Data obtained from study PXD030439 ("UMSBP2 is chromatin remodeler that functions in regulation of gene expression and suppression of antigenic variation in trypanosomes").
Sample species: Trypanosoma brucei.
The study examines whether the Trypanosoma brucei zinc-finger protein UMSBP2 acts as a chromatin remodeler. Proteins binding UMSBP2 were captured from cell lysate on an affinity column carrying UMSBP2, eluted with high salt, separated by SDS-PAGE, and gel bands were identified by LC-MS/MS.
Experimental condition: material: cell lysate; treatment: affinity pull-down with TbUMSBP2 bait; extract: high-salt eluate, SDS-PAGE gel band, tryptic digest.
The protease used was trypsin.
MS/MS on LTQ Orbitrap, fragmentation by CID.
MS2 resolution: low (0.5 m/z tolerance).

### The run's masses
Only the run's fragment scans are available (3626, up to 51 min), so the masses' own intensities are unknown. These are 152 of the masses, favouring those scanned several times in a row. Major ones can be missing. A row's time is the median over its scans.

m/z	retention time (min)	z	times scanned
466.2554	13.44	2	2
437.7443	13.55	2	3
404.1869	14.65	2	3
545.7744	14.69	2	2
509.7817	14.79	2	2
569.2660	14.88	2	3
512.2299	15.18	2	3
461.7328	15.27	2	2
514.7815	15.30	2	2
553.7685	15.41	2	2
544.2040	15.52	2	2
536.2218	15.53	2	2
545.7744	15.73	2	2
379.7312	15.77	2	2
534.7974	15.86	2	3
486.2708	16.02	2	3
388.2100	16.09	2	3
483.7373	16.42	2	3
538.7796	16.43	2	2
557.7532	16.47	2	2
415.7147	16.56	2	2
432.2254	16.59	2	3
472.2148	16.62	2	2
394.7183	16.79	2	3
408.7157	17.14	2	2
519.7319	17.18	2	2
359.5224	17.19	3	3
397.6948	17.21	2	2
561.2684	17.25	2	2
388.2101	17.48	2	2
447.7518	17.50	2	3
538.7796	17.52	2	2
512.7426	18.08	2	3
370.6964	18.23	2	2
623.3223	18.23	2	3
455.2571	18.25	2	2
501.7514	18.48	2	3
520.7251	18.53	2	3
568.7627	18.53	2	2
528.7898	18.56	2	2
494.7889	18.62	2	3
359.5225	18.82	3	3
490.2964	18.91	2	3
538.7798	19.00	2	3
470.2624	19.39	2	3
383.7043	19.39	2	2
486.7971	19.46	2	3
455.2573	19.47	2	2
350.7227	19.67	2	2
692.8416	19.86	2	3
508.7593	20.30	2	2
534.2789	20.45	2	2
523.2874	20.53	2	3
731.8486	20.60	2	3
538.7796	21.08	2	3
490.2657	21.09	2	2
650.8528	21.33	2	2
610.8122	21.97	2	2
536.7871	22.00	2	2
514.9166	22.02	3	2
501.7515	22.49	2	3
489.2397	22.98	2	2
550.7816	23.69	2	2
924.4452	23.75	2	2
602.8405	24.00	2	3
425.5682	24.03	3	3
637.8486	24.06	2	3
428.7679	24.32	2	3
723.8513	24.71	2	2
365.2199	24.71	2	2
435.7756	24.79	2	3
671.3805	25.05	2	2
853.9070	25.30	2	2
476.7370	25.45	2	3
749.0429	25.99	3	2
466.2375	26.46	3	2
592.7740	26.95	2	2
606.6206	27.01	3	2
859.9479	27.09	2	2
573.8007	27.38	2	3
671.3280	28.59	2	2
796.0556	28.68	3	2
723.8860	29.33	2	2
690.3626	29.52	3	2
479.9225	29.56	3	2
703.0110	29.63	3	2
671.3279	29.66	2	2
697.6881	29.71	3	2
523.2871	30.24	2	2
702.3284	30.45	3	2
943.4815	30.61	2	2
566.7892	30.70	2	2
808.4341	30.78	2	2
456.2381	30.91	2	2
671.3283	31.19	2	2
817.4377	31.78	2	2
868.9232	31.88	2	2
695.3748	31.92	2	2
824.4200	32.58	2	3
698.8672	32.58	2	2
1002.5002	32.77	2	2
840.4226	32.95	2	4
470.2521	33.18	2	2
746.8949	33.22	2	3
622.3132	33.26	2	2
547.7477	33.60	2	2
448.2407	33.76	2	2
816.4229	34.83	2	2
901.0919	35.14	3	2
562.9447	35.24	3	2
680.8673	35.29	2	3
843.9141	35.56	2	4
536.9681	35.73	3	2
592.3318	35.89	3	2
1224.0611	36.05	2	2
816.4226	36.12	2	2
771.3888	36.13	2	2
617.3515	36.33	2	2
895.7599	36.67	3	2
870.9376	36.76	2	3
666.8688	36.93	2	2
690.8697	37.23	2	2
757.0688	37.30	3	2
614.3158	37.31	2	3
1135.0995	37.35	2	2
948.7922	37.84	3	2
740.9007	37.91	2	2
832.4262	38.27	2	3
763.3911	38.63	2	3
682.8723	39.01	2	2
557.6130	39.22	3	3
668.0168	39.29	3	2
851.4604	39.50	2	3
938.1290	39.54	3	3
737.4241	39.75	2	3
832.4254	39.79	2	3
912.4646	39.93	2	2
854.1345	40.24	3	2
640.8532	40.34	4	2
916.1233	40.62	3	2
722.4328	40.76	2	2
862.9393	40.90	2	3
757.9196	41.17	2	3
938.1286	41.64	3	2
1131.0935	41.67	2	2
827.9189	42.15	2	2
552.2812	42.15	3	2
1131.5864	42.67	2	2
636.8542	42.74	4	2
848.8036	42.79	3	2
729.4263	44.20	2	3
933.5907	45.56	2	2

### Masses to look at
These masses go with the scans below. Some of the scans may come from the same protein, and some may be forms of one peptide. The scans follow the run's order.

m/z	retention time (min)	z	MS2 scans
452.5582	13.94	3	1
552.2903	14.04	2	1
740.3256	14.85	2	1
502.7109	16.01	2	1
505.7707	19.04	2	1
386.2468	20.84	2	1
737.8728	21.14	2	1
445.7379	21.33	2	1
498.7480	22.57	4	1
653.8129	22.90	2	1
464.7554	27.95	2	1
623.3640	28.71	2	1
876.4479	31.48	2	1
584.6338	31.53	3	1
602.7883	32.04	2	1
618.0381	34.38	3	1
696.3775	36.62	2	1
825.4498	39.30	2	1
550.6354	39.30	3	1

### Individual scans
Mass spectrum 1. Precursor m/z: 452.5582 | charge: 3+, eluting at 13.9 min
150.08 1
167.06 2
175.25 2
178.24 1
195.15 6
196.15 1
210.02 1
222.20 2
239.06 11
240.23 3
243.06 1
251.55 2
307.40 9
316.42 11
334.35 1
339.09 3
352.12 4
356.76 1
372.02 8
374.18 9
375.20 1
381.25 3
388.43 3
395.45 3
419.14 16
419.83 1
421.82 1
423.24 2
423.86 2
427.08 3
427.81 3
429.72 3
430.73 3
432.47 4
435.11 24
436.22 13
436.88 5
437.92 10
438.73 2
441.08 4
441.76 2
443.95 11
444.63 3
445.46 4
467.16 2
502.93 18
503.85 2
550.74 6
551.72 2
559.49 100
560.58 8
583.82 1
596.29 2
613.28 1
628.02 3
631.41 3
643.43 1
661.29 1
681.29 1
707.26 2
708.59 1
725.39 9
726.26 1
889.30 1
Ranking: {"THLDEEEKAQR": 0.99}
From: Nodulin-like domain-containing protein (Tb07.10C21.20, Q582K8)
Peak identities:
- 239.06: b2
- 307.40: y5-H2O 2+
- 316.42: y5 2+
- 352.12: b3
- 372.02: y6-H2O 2+ or y6-NH3 2+
- 374.18: y3
- 375.20: y3 isotope
- 427.81: b7 2+
- 445.46: y7 2+
- 502.93: y8 2+
- 559.49: y9 2+
- 628.02: y10 2+
- 631.41: y5
- 707.26: b6-H2O
- 725.39: b6
- 726.26: b6 isotope

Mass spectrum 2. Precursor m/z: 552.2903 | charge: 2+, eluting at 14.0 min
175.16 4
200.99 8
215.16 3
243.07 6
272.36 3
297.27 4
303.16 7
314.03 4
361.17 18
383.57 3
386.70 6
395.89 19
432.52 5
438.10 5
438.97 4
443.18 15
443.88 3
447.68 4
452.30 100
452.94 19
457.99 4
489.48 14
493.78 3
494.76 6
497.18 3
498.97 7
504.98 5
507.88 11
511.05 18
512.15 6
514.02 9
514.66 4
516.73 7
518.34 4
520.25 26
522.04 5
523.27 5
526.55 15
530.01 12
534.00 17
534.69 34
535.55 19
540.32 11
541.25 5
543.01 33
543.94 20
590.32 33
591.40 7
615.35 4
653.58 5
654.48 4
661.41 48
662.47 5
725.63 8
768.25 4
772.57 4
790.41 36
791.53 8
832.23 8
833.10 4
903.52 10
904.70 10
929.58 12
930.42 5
Ranking: {"AEIEATKGER": 0.99}
From: Uncharacterized protein (Tb07.22O10.840, Q57XL0)
Peak identities:
- 175.16: y1
- 200.99: b2
- 361.17: y3
- 395.89: y7 2+
- 443.18: b4
- 452.30: y8 2+
- 489.48: y4
- 507.88: y9-H2O 2+
- 516.73: y9 2+
- 543.01: precursor-H2O 2+
- 590.32: y5
- 591.40: y5 isotope
- 615.35: b6
- 661.41: y6
- 662.47: y6 isotope
- 790.41: y7
- 791.53: y7 isotope
- 903.52: y8
- 929.58: b9
- 930.42: b9 isotope

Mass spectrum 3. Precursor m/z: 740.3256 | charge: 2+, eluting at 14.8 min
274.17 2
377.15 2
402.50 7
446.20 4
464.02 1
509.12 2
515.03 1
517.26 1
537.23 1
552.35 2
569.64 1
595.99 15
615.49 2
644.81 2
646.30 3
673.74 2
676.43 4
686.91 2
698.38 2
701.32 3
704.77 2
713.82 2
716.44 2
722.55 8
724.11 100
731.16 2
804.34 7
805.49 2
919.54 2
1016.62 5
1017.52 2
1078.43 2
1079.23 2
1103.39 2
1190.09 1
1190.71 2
Ranking: no reliable match

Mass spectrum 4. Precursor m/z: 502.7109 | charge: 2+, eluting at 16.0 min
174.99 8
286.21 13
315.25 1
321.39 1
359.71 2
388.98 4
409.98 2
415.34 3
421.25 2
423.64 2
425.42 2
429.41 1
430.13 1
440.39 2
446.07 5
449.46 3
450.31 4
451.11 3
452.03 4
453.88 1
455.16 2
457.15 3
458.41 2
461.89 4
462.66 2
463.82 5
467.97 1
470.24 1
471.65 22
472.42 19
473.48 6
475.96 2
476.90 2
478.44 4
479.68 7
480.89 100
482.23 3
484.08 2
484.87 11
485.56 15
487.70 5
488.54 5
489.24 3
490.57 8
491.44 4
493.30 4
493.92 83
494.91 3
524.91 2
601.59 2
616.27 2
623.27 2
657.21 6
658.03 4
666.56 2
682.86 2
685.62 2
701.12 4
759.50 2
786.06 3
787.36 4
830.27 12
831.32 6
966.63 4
Ranking: none found

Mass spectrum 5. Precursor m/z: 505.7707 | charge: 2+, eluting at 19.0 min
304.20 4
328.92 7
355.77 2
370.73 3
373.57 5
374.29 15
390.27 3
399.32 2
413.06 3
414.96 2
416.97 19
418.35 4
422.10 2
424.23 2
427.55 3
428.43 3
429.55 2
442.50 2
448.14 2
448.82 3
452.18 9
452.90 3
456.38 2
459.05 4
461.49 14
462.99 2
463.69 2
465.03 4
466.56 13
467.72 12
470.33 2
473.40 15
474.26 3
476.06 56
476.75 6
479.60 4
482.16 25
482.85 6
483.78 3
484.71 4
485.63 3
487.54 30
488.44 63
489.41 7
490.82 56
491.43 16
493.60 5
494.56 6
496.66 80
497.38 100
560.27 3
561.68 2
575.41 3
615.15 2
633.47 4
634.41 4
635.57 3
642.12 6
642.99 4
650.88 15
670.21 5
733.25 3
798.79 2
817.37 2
Ranking: unidentified

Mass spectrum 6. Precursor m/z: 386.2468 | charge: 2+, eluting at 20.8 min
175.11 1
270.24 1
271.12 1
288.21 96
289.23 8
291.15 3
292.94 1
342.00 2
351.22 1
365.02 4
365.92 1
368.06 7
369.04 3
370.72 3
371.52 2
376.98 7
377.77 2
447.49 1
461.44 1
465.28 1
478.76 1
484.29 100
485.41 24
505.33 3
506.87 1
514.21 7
Ranking: none found

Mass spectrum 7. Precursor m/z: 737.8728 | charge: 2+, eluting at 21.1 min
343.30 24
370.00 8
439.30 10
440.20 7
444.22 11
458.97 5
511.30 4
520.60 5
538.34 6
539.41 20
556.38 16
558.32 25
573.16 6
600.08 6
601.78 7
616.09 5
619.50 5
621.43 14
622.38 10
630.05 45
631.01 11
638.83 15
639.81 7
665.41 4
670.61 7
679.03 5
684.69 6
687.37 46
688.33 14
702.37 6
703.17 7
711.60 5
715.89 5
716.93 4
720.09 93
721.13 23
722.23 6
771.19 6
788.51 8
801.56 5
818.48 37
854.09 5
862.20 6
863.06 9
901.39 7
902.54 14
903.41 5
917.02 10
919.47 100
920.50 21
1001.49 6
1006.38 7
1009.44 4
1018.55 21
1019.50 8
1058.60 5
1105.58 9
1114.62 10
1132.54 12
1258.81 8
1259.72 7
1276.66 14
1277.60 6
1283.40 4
Ranking: unidentified

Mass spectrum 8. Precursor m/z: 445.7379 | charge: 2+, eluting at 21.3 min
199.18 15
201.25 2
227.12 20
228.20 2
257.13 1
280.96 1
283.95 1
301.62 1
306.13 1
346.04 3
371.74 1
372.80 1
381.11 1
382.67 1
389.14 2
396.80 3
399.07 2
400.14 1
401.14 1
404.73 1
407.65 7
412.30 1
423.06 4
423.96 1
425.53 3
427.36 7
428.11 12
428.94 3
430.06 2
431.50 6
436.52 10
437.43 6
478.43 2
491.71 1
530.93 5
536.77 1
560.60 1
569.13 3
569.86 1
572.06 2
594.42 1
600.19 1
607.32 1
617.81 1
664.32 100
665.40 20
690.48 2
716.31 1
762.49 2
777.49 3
Ranking: {"LIGEAMEK": 0.95}
From: Chaperonin HSP60, mitochondrial (HSP60, Q37683)
Peak identities:
- 199.18: a2
- 227.12: b2
- 436.52: precursor-H2O 2+
- 664.32: y6
- 665.40: y6 isotope
- 777.49: y7

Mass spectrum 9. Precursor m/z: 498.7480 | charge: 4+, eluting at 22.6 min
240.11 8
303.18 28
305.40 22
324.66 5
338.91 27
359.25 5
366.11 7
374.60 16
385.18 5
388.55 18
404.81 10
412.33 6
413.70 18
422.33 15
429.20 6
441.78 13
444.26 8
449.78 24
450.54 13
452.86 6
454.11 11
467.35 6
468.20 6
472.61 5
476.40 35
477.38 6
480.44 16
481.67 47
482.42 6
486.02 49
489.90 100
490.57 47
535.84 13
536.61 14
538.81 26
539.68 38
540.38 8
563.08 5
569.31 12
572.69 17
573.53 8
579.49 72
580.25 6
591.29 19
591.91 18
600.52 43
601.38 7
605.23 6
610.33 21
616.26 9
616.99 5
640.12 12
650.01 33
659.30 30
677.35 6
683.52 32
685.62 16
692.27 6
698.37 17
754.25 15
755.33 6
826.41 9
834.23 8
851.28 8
Ranking: not identified

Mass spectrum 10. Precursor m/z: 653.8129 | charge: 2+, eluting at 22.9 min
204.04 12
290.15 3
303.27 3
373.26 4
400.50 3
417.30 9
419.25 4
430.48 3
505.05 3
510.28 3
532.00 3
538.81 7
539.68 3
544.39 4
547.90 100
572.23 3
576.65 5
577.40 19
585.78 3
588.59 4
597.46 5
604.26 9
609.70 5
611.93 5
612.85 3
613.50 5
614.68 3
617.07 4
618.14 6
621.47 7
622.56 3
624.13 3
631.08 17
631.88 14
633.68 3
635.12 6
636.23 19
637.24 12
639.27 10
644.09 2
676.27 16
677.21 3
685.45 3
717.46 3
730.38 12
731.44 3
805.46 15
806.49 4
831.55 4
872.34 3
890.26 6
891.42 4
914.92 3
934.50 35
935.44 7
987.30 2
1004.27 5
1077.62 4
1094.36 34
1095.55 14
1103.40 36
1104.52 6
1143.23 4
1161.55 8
Ranking: {"VLC[Carbamidomethyl]EEVC[Carbamidomethyl]NVGK": 0.99}
From: Acyl-CoA dehydrogenase, mitochondrial, putative (Tb08.29O9.60, Q580I1)
Peak identities:
- 204.04: y2
- 303.27: y3
- 373.26: b3
- 417.30: y4
- 547.90: y9 2+
- 577.40: y5
- 604.26: y10 2+
- 631.08: b5
- 676.27: y6
- 677.21: y6 isotope
- 730.38: b6
- 731.44: b6 isotope
- 805.46: y7
- 806.49: y7 isotope
- 872.34: b7-H2O
- 890.26: b7
- 934.50: y8
- 935.44: y8 isotope
- 987.30: b8-NH3
- 1004.27: b8
- 1094.36: y9
- 1095.55: y9 isotope
- 1103.40: b9
- 1104.52: b9 isotope

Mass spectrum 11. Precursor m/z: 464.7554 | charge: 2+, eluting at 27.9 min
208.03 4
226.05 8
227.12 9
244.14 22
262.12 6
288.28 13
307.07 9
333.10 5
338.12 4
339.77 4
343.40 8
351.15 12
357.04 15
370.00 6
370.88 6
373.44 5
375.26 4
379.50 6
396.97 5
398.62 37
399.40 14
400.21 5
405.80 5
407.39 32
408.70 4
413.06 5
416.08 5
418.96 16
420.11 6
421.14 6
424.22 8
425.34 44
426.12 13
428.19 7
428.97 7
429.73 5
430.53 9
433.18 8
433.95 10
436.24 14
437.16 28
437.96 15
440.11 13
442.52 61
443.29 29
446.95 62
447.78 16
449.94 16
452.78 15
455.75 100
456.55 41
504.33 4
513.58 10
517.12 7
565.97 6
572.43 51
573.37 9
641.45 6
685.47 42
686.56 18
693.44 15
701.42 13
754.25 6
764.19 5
Ranking: {"DQLFHLR": 0.99}
From: Uncharacterized protein (Tb07.22O10.840, Q57XL0)
Peak identities:
- 226.05: b2-H2O
- 227.12: b2-NH3
- 244.14: b2
- 288.28: y2
- 343.40: y5 2+
- 407.39: y6 2+ or y3-H2O
- 425.34: y3
- 455.75: precursor-H2O 2+
- 504.33: b4
- 572.43: y4
- 573.37: y4 isotope
- 641.45: b5
- 685.47: y5
- 686.56: y5 isotope

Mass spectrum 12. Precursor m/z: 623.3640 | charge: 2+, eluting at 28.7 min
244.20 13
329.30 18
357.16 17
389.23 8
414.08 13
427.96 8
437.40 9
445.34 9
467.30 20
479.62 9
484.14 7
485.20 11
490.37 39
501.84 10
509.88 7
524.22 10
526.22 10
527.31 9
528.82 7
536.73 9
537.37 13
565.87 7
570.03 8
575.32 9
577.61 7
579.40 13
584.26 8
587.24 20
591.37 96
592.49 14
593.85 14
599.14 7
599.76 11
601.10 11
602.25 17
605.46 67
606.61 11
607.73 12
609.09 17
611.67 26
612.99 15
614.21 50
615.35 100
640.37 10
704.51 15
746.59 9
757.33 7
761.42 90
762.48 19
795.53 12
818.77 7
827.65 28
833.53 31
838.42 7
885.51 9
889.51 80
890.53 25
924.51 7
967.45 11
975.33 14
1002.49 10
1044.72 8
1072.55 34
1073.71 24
Ranking: {"TAAIQGITTTLR": 0.99}
From: Proteasome regulatory non-ATP-ase subunit 5 (Tb10.70.6360, Q38C86)
Peak identities:
- 244.20: b3
- 329.30: a4
- 357.16: b4
- 389.23: y3
- 445.34: y8 2+
- 467.30: b5-H2O
- 485.20: b5
- 490.37: y4
- 501.84: y9 2+
- 524.22: b6-H2O
- 537.37: y10 2+
- 591.37: y5
- 592.49: y5 isotope
- 614.21: precursor-H2O 2+
- 704.51: y6
- 761.42: y7
- 762.48: y7 isotope
- 889.51: y8
- 890.53: y8 isotope
- 1002.49: y9

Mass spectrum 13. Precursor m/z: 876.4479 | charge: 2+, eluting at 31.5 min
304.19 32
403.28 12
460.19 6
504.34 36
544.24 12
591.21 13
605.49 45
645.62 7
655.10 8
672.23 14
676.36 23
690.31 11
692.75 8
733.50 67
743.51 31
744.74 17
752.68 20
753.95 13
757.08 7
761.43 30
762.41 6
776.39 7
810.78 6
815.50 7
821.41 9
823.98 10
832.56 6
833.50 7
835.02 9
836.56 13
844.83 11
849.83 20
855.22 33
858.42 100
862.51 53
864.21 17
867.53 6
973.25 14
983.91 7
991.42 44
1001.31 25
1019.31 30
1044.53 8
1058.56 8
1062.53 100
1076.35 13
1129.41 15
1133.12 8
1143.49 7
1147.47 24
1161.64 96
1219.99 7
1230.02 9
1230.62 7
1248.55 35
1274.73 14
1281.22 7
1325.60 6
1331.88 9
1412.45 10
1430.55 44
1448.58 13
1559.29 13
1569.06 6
Ranking: {"TFTQIVAEEGATTVER": 0.99}
From: Acyl-CoA dehydrogenase, mitochondrial, putative (Tb08.29O9.60, Q580I1)
Peak identities:
- 304.19: y2
- 403.28: y3
- 460.19: b4-H2O
- 504.34: y4
- 591.21: b5
- 605.49: y5
- 676.36: y6
- 690.31: b6
- 733.50: y7
- 743.51: b7-H2O or y14-H2O 2+
- 752.68: y14 2+
- 761.43: b7
- 762.41: b7 isotope
- 862.51: y8
- 867.53: precursor-H2O 2+
- 991.42: y9
- 1044.53: y10-H2O
- 1058.56: b10-H2O
- 1062.53: y10
- 1143.49: y11-H2O
- 1147.47: b11
- 1161.64: y11
- 1230.62: b12-H2O
- 1248.55: b12
- 1274.73: y12

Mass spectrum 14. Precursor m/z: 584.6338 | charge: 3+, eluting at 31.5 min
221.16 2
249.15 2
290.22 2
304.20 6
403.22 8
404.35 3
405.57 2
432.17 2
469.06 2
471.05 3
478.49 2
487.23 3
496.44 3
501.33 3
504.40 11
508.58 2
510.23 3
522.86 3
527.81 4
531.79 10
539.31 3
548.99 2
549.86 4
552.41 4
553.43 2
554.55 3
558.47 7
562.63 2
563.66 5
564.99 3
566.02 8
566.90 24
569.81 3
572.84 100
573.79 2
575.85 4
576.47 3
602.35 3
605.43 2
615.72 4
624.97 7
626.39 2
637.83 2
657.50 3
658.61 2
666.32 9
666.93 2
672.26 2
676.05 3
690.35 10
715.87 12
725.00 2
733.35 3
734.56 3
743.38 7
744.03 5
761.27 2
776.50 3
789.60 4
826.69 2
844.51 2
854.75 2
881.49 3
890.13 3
Same neutral mass as scan 13, in a different charge state and at about the same time. The peaks in common include that scan's b6, b7, y2, y3, y4, y5 and y7.
Ranking: {"TFTQIVAEEGATTVER": 0.99}
From: Acyl-CoA dehydrogenase, mitochondrial, putative (Tb08.29O9.60, Q580I1)
Peak identities:
- 221.16: a2
- 249.15: b2
- 304.20: y2
- 403.22: y3
- 404.35: y3 isotope
- 504.40: y4
- 531.79: y10 2+
- 605.43: y5
- 666.32: b13-H2O 2+
- 690.35: b6
- 715.87: b14-H2O 2+
- 733.35: y7
- 761.27: b7

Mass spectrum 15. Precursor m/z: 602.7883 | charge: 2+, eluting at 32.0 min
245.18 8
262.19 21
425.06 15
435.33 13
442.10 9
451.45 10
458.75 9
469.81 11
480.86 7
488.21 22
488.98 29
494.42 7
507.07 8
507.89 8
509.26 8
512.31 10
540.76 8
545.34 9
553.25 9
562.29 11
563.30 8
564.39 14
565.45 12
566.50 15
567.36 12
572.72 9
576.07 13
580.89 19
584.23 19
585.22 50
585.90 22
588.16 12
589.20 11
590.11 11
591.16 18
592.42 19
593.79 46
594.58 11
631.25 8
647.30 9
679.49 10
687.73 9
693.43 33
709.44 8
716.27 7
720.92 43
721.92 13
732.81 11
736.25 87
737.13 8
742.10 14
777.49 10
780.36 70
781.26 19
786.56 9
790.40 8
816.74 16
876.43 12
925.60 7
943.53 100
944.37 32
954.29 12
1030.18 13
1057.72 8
Ranking: {"FNYSEEFLR": 0.99}
From: Glycylpeptide N-tetradecanoyltransferase (Tb10.61.2550, Q388H8)
Peak identities:
- 245.18: b2-NH3
- 262.19: b2
- 435.33: y3
- 494.42: b4-H2O
- 512.31: b4
- 564.39: y4
- 593.79: precursor-H2O 2+
- 693.43: y5
- 780.36: y6
- 781.26: y6 isotope
- 925.60: y7-H2O
- 943.53: y7
- 944.37: y7 isotope

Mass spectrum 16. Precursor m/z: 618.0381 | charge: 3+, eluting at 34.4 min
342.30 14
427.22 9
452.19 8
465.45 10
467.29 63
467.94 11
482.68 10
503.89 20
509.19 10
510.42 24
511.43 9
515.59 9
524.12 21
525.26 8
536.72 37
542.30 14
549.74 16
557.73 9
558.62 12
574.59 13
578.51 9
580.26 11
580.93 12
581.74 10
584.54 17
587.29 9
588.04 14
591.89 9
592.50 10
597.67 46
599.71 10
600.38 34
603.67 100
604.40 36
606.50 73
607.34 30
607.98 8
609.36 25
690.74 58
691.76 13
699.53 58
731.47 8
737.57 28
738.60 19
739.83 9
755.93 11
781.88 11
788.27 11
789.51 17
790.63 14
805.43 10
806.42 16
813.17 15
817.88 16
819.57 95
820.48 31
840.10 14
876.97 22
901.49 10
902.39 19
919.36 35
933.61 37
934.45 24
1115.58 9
Ranking: {"LNNIHTILPVLNHVVR": 0.99}
From: Chaperonin HSP60, mitochondrial (HSP60, Q37683)
Peak identities:
- 342.30: b3
- 467.29: y8 2+
- 509.19: b9 2+
- 510.42: y4
- 511.43: y4 isotope
- 524.12: y9 2+
- 558.62: b10 2+
- 592.50: b5
- 699.53: y12 2+
- 737.57: y6
- 755.93: y13 2+
- 789.51: b7-NH3
- 806.42: b7
- 813.17: y14 2+
- 919.36: b8
- 933.61: y8
- 934.45: y8 isotope
- 1115.58: b10

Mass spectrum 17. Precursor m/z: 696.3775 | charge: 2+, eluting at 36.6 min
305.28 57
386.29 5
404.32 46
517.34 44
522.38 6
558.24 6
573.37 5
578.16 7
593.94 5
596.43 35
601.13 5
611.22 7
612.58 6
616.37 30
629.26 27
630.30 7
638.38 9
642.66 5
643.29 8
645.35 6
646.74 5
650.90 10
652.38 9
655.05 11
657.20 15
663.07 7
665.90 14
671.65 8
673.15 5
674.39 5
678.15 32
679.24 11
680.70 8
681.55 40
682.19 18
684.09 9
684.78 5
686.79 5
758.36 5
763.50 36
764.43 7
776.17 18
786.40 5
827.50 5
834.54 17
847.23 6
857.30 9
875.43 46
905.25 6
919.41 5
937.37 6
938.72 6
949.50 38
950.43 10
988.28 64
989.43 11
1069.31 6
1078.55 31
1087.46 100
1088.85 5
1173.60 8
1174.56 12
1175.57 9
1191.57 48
Ranking: {"AELEDAFVLVSAK": 0.99}
From: Chaperonin HSP60, mitochondrial (HSP60, Q37683)
Peak identities:
- 305.28: y3
- 386.29: y4-H2O
- 404.32: y4
- 517.34: y5
- 558.24: b5
- 596.43: y11 2+
- 611.22: b6-H2O
- 616.37: y6
- 629.26: b6
- 630.30: b6 isotope
- 758.36: b7-H2O
- 763.50: y7
- 764.43: y7 isotope
- 776.17: b7
- 834.54: y8
- 857.30: b8-H2O
- 875.43: b8
- 949.50: y9
- 950.43: y9 isotope
- 988.28: b9
- 989.43: b9 isotope
- 1078.55: y10
- 1087.46: b10
- 1173.60: y11-H2O
- 1174.56: b11
- 1175.57: b11 isotope
- 1191.57: y11

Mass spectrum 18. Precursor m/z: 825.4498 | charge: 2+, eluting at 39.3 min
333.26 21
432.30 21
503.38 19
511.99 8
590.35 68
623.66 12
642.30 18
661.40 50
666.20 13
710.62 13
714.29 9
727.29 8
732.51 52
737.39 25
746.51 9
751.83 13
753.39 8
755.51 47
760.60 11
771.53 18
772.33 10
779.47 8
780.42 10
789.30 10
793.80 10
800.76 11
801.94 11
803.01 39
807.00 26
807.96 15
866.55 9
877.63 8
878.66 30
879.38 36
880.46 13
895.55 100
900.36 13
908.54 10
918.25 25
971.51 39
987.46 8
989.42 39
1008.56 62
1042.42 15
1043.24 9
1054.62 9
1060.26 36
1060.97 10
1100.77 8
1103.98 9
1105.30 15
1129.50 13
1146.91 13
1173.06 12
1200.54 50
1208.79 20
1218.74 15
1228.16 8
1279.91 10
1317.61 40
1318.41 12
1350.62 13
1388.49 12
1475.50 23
Ranking: {"LGEAASLIYAASAVASR": 0.99}
From: Acyl-CoA dehydrogenase, mitochondrial, putative (Tb08.29O9.60, Q580I1)
Peak identities:
- 333.26: y3
- 432.30: y4
- 503.38: y5
- 590.35: y6
- 642.30: b7
- 661.40: y7
- 732.51: y8
- 737.39: b8-H2O
- 755.51: b8
- 895.55: y9
- 900.36: b9-H2O
- 971.51: b10-H2O
- 989.42: b10
- 1008.56: y10
- 1129.50: b12-H2O
- 1208.79: y12
- 1218.74: b13
- 1279.91: y13
- 1317.61: b14
- 1318.41: b14 isotope
- 1350.62: y14

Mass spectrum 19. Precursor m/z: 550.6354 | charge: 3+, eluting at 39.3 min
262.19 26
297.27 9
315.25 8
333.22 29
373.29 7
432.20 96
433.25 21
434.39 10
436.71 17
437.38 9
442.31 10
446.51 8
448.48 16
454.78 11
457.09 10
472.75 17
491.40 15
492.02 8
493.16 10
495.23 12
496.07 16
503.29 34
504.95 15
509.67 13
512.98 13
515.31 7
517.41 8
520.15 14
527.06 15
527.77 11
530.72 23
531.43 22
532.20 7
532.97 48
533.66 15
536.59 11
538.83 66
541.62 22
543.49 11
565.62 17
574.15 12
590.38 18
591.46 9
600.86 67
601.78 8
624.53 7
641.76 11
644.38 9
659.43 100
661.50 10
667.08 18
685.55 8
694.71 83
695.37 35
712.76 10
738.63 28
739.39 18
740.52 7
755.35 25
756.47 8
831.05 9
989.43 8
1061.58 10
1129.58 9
Same neutral mass as scan 18, at another charge and at about the same time. Shared peaks include scan 18's b8, y3, y4, y5, y6 and y7.
Ranking: {"LGEAASLIYAASAVASR": 0.99}
From: Acyl-CoA dehydrogenase, mitochondrial, putative (Tb08.29O9.60, Q580I1)
Peak identities:
- 262.19: y2
- 333.22: y3
- 432.20: y4
- 433.25: y4 isotope
- 442.31: b5
- 448.48: y9 2+
- 495.23: b10 2+
- 503.29: y5
- 504.95: y10 2+
- 530.72: b11 2+
- 590.38: y6
- 591.46: y6 isotope
- 600.86: b13-H2O 2+
- 644.38: y7-NH3
- 659.43: b14 2+
- 661.50: y7
- 694.71: b15 2+
- 738.63: b16 2+
- 755.35: b8
- 756.47: b8 isotope
- 1129.58: b12-H2O

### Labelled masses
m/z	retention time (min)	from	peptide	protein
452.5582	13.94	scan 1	THLDEEEKAQR	Tb07.10C21.20
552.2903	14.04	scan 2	AEIEATKGER	Tb07.22O10.840
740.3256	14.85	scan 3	unknown	-
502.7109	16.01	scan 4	unknown	-
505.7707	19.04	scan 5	unknown	-
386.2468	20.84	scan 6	unknown	-
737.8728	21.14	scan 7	unknown	-
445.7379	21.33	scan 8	LIGEAMEK	HSP60
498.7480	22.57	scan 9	unknown	-
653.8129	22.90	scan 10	VLC[Carbamidomethyl]EEVC[Carbamidomethyl]NVGK	Tb08.29O9.60
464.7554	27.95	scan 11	DQLFHLR	Tb07.22O10.840
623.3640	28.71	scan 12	TAAIQGITTTLR	Proteasome regulatory non-ATP-ase subunit 5 (Q38C86)
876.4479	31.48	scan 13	TFTQIVAEEGATTVER	Tb08.29O9.60
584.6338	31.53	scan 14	TFTQIVAEEGATTVER	Tb08.29O9.60
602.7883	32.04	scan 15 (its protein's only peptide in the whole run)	FNYSEEFLR	Glycylpeptide N-tetradecanoyltransferase (Q388H8) (rests on one peptide)
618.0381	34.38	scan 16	LNNIHTILPVLNHVVR	HSP60
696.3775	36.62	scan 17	AELEDAFVLVSAK	HSP60
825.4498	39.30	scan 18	LGEAASLIYAASAVASR	Tb08.29O9.60
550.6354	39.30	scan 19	LGEAASLIYAASAVASR	Tb08.29O9.60

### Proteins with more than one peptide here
- Scans 2 and 11: 2 peptides of Uncharacterized protein (Tb07.22O10.840, Q57XL0). These scans cover residues 309-318 and 327-333 of its 453 residues.
- Scans 8, 16 and 17: 3 peptides of Chaperonin HSP60, mitochondrial (HSP60, Q37683). These scans cover residues 168-175, 220-232 and 234-249 of its 562 residues.
- Scans 10, 13, 14, 18 and 19: 3 peptides of Acyl-CoA dehydrogenase, mitochondrial, putative (Tb08.29O9.60, Q580I1). These scans cover residues 185-200, 442-458 and 490-500 of its 519 residues.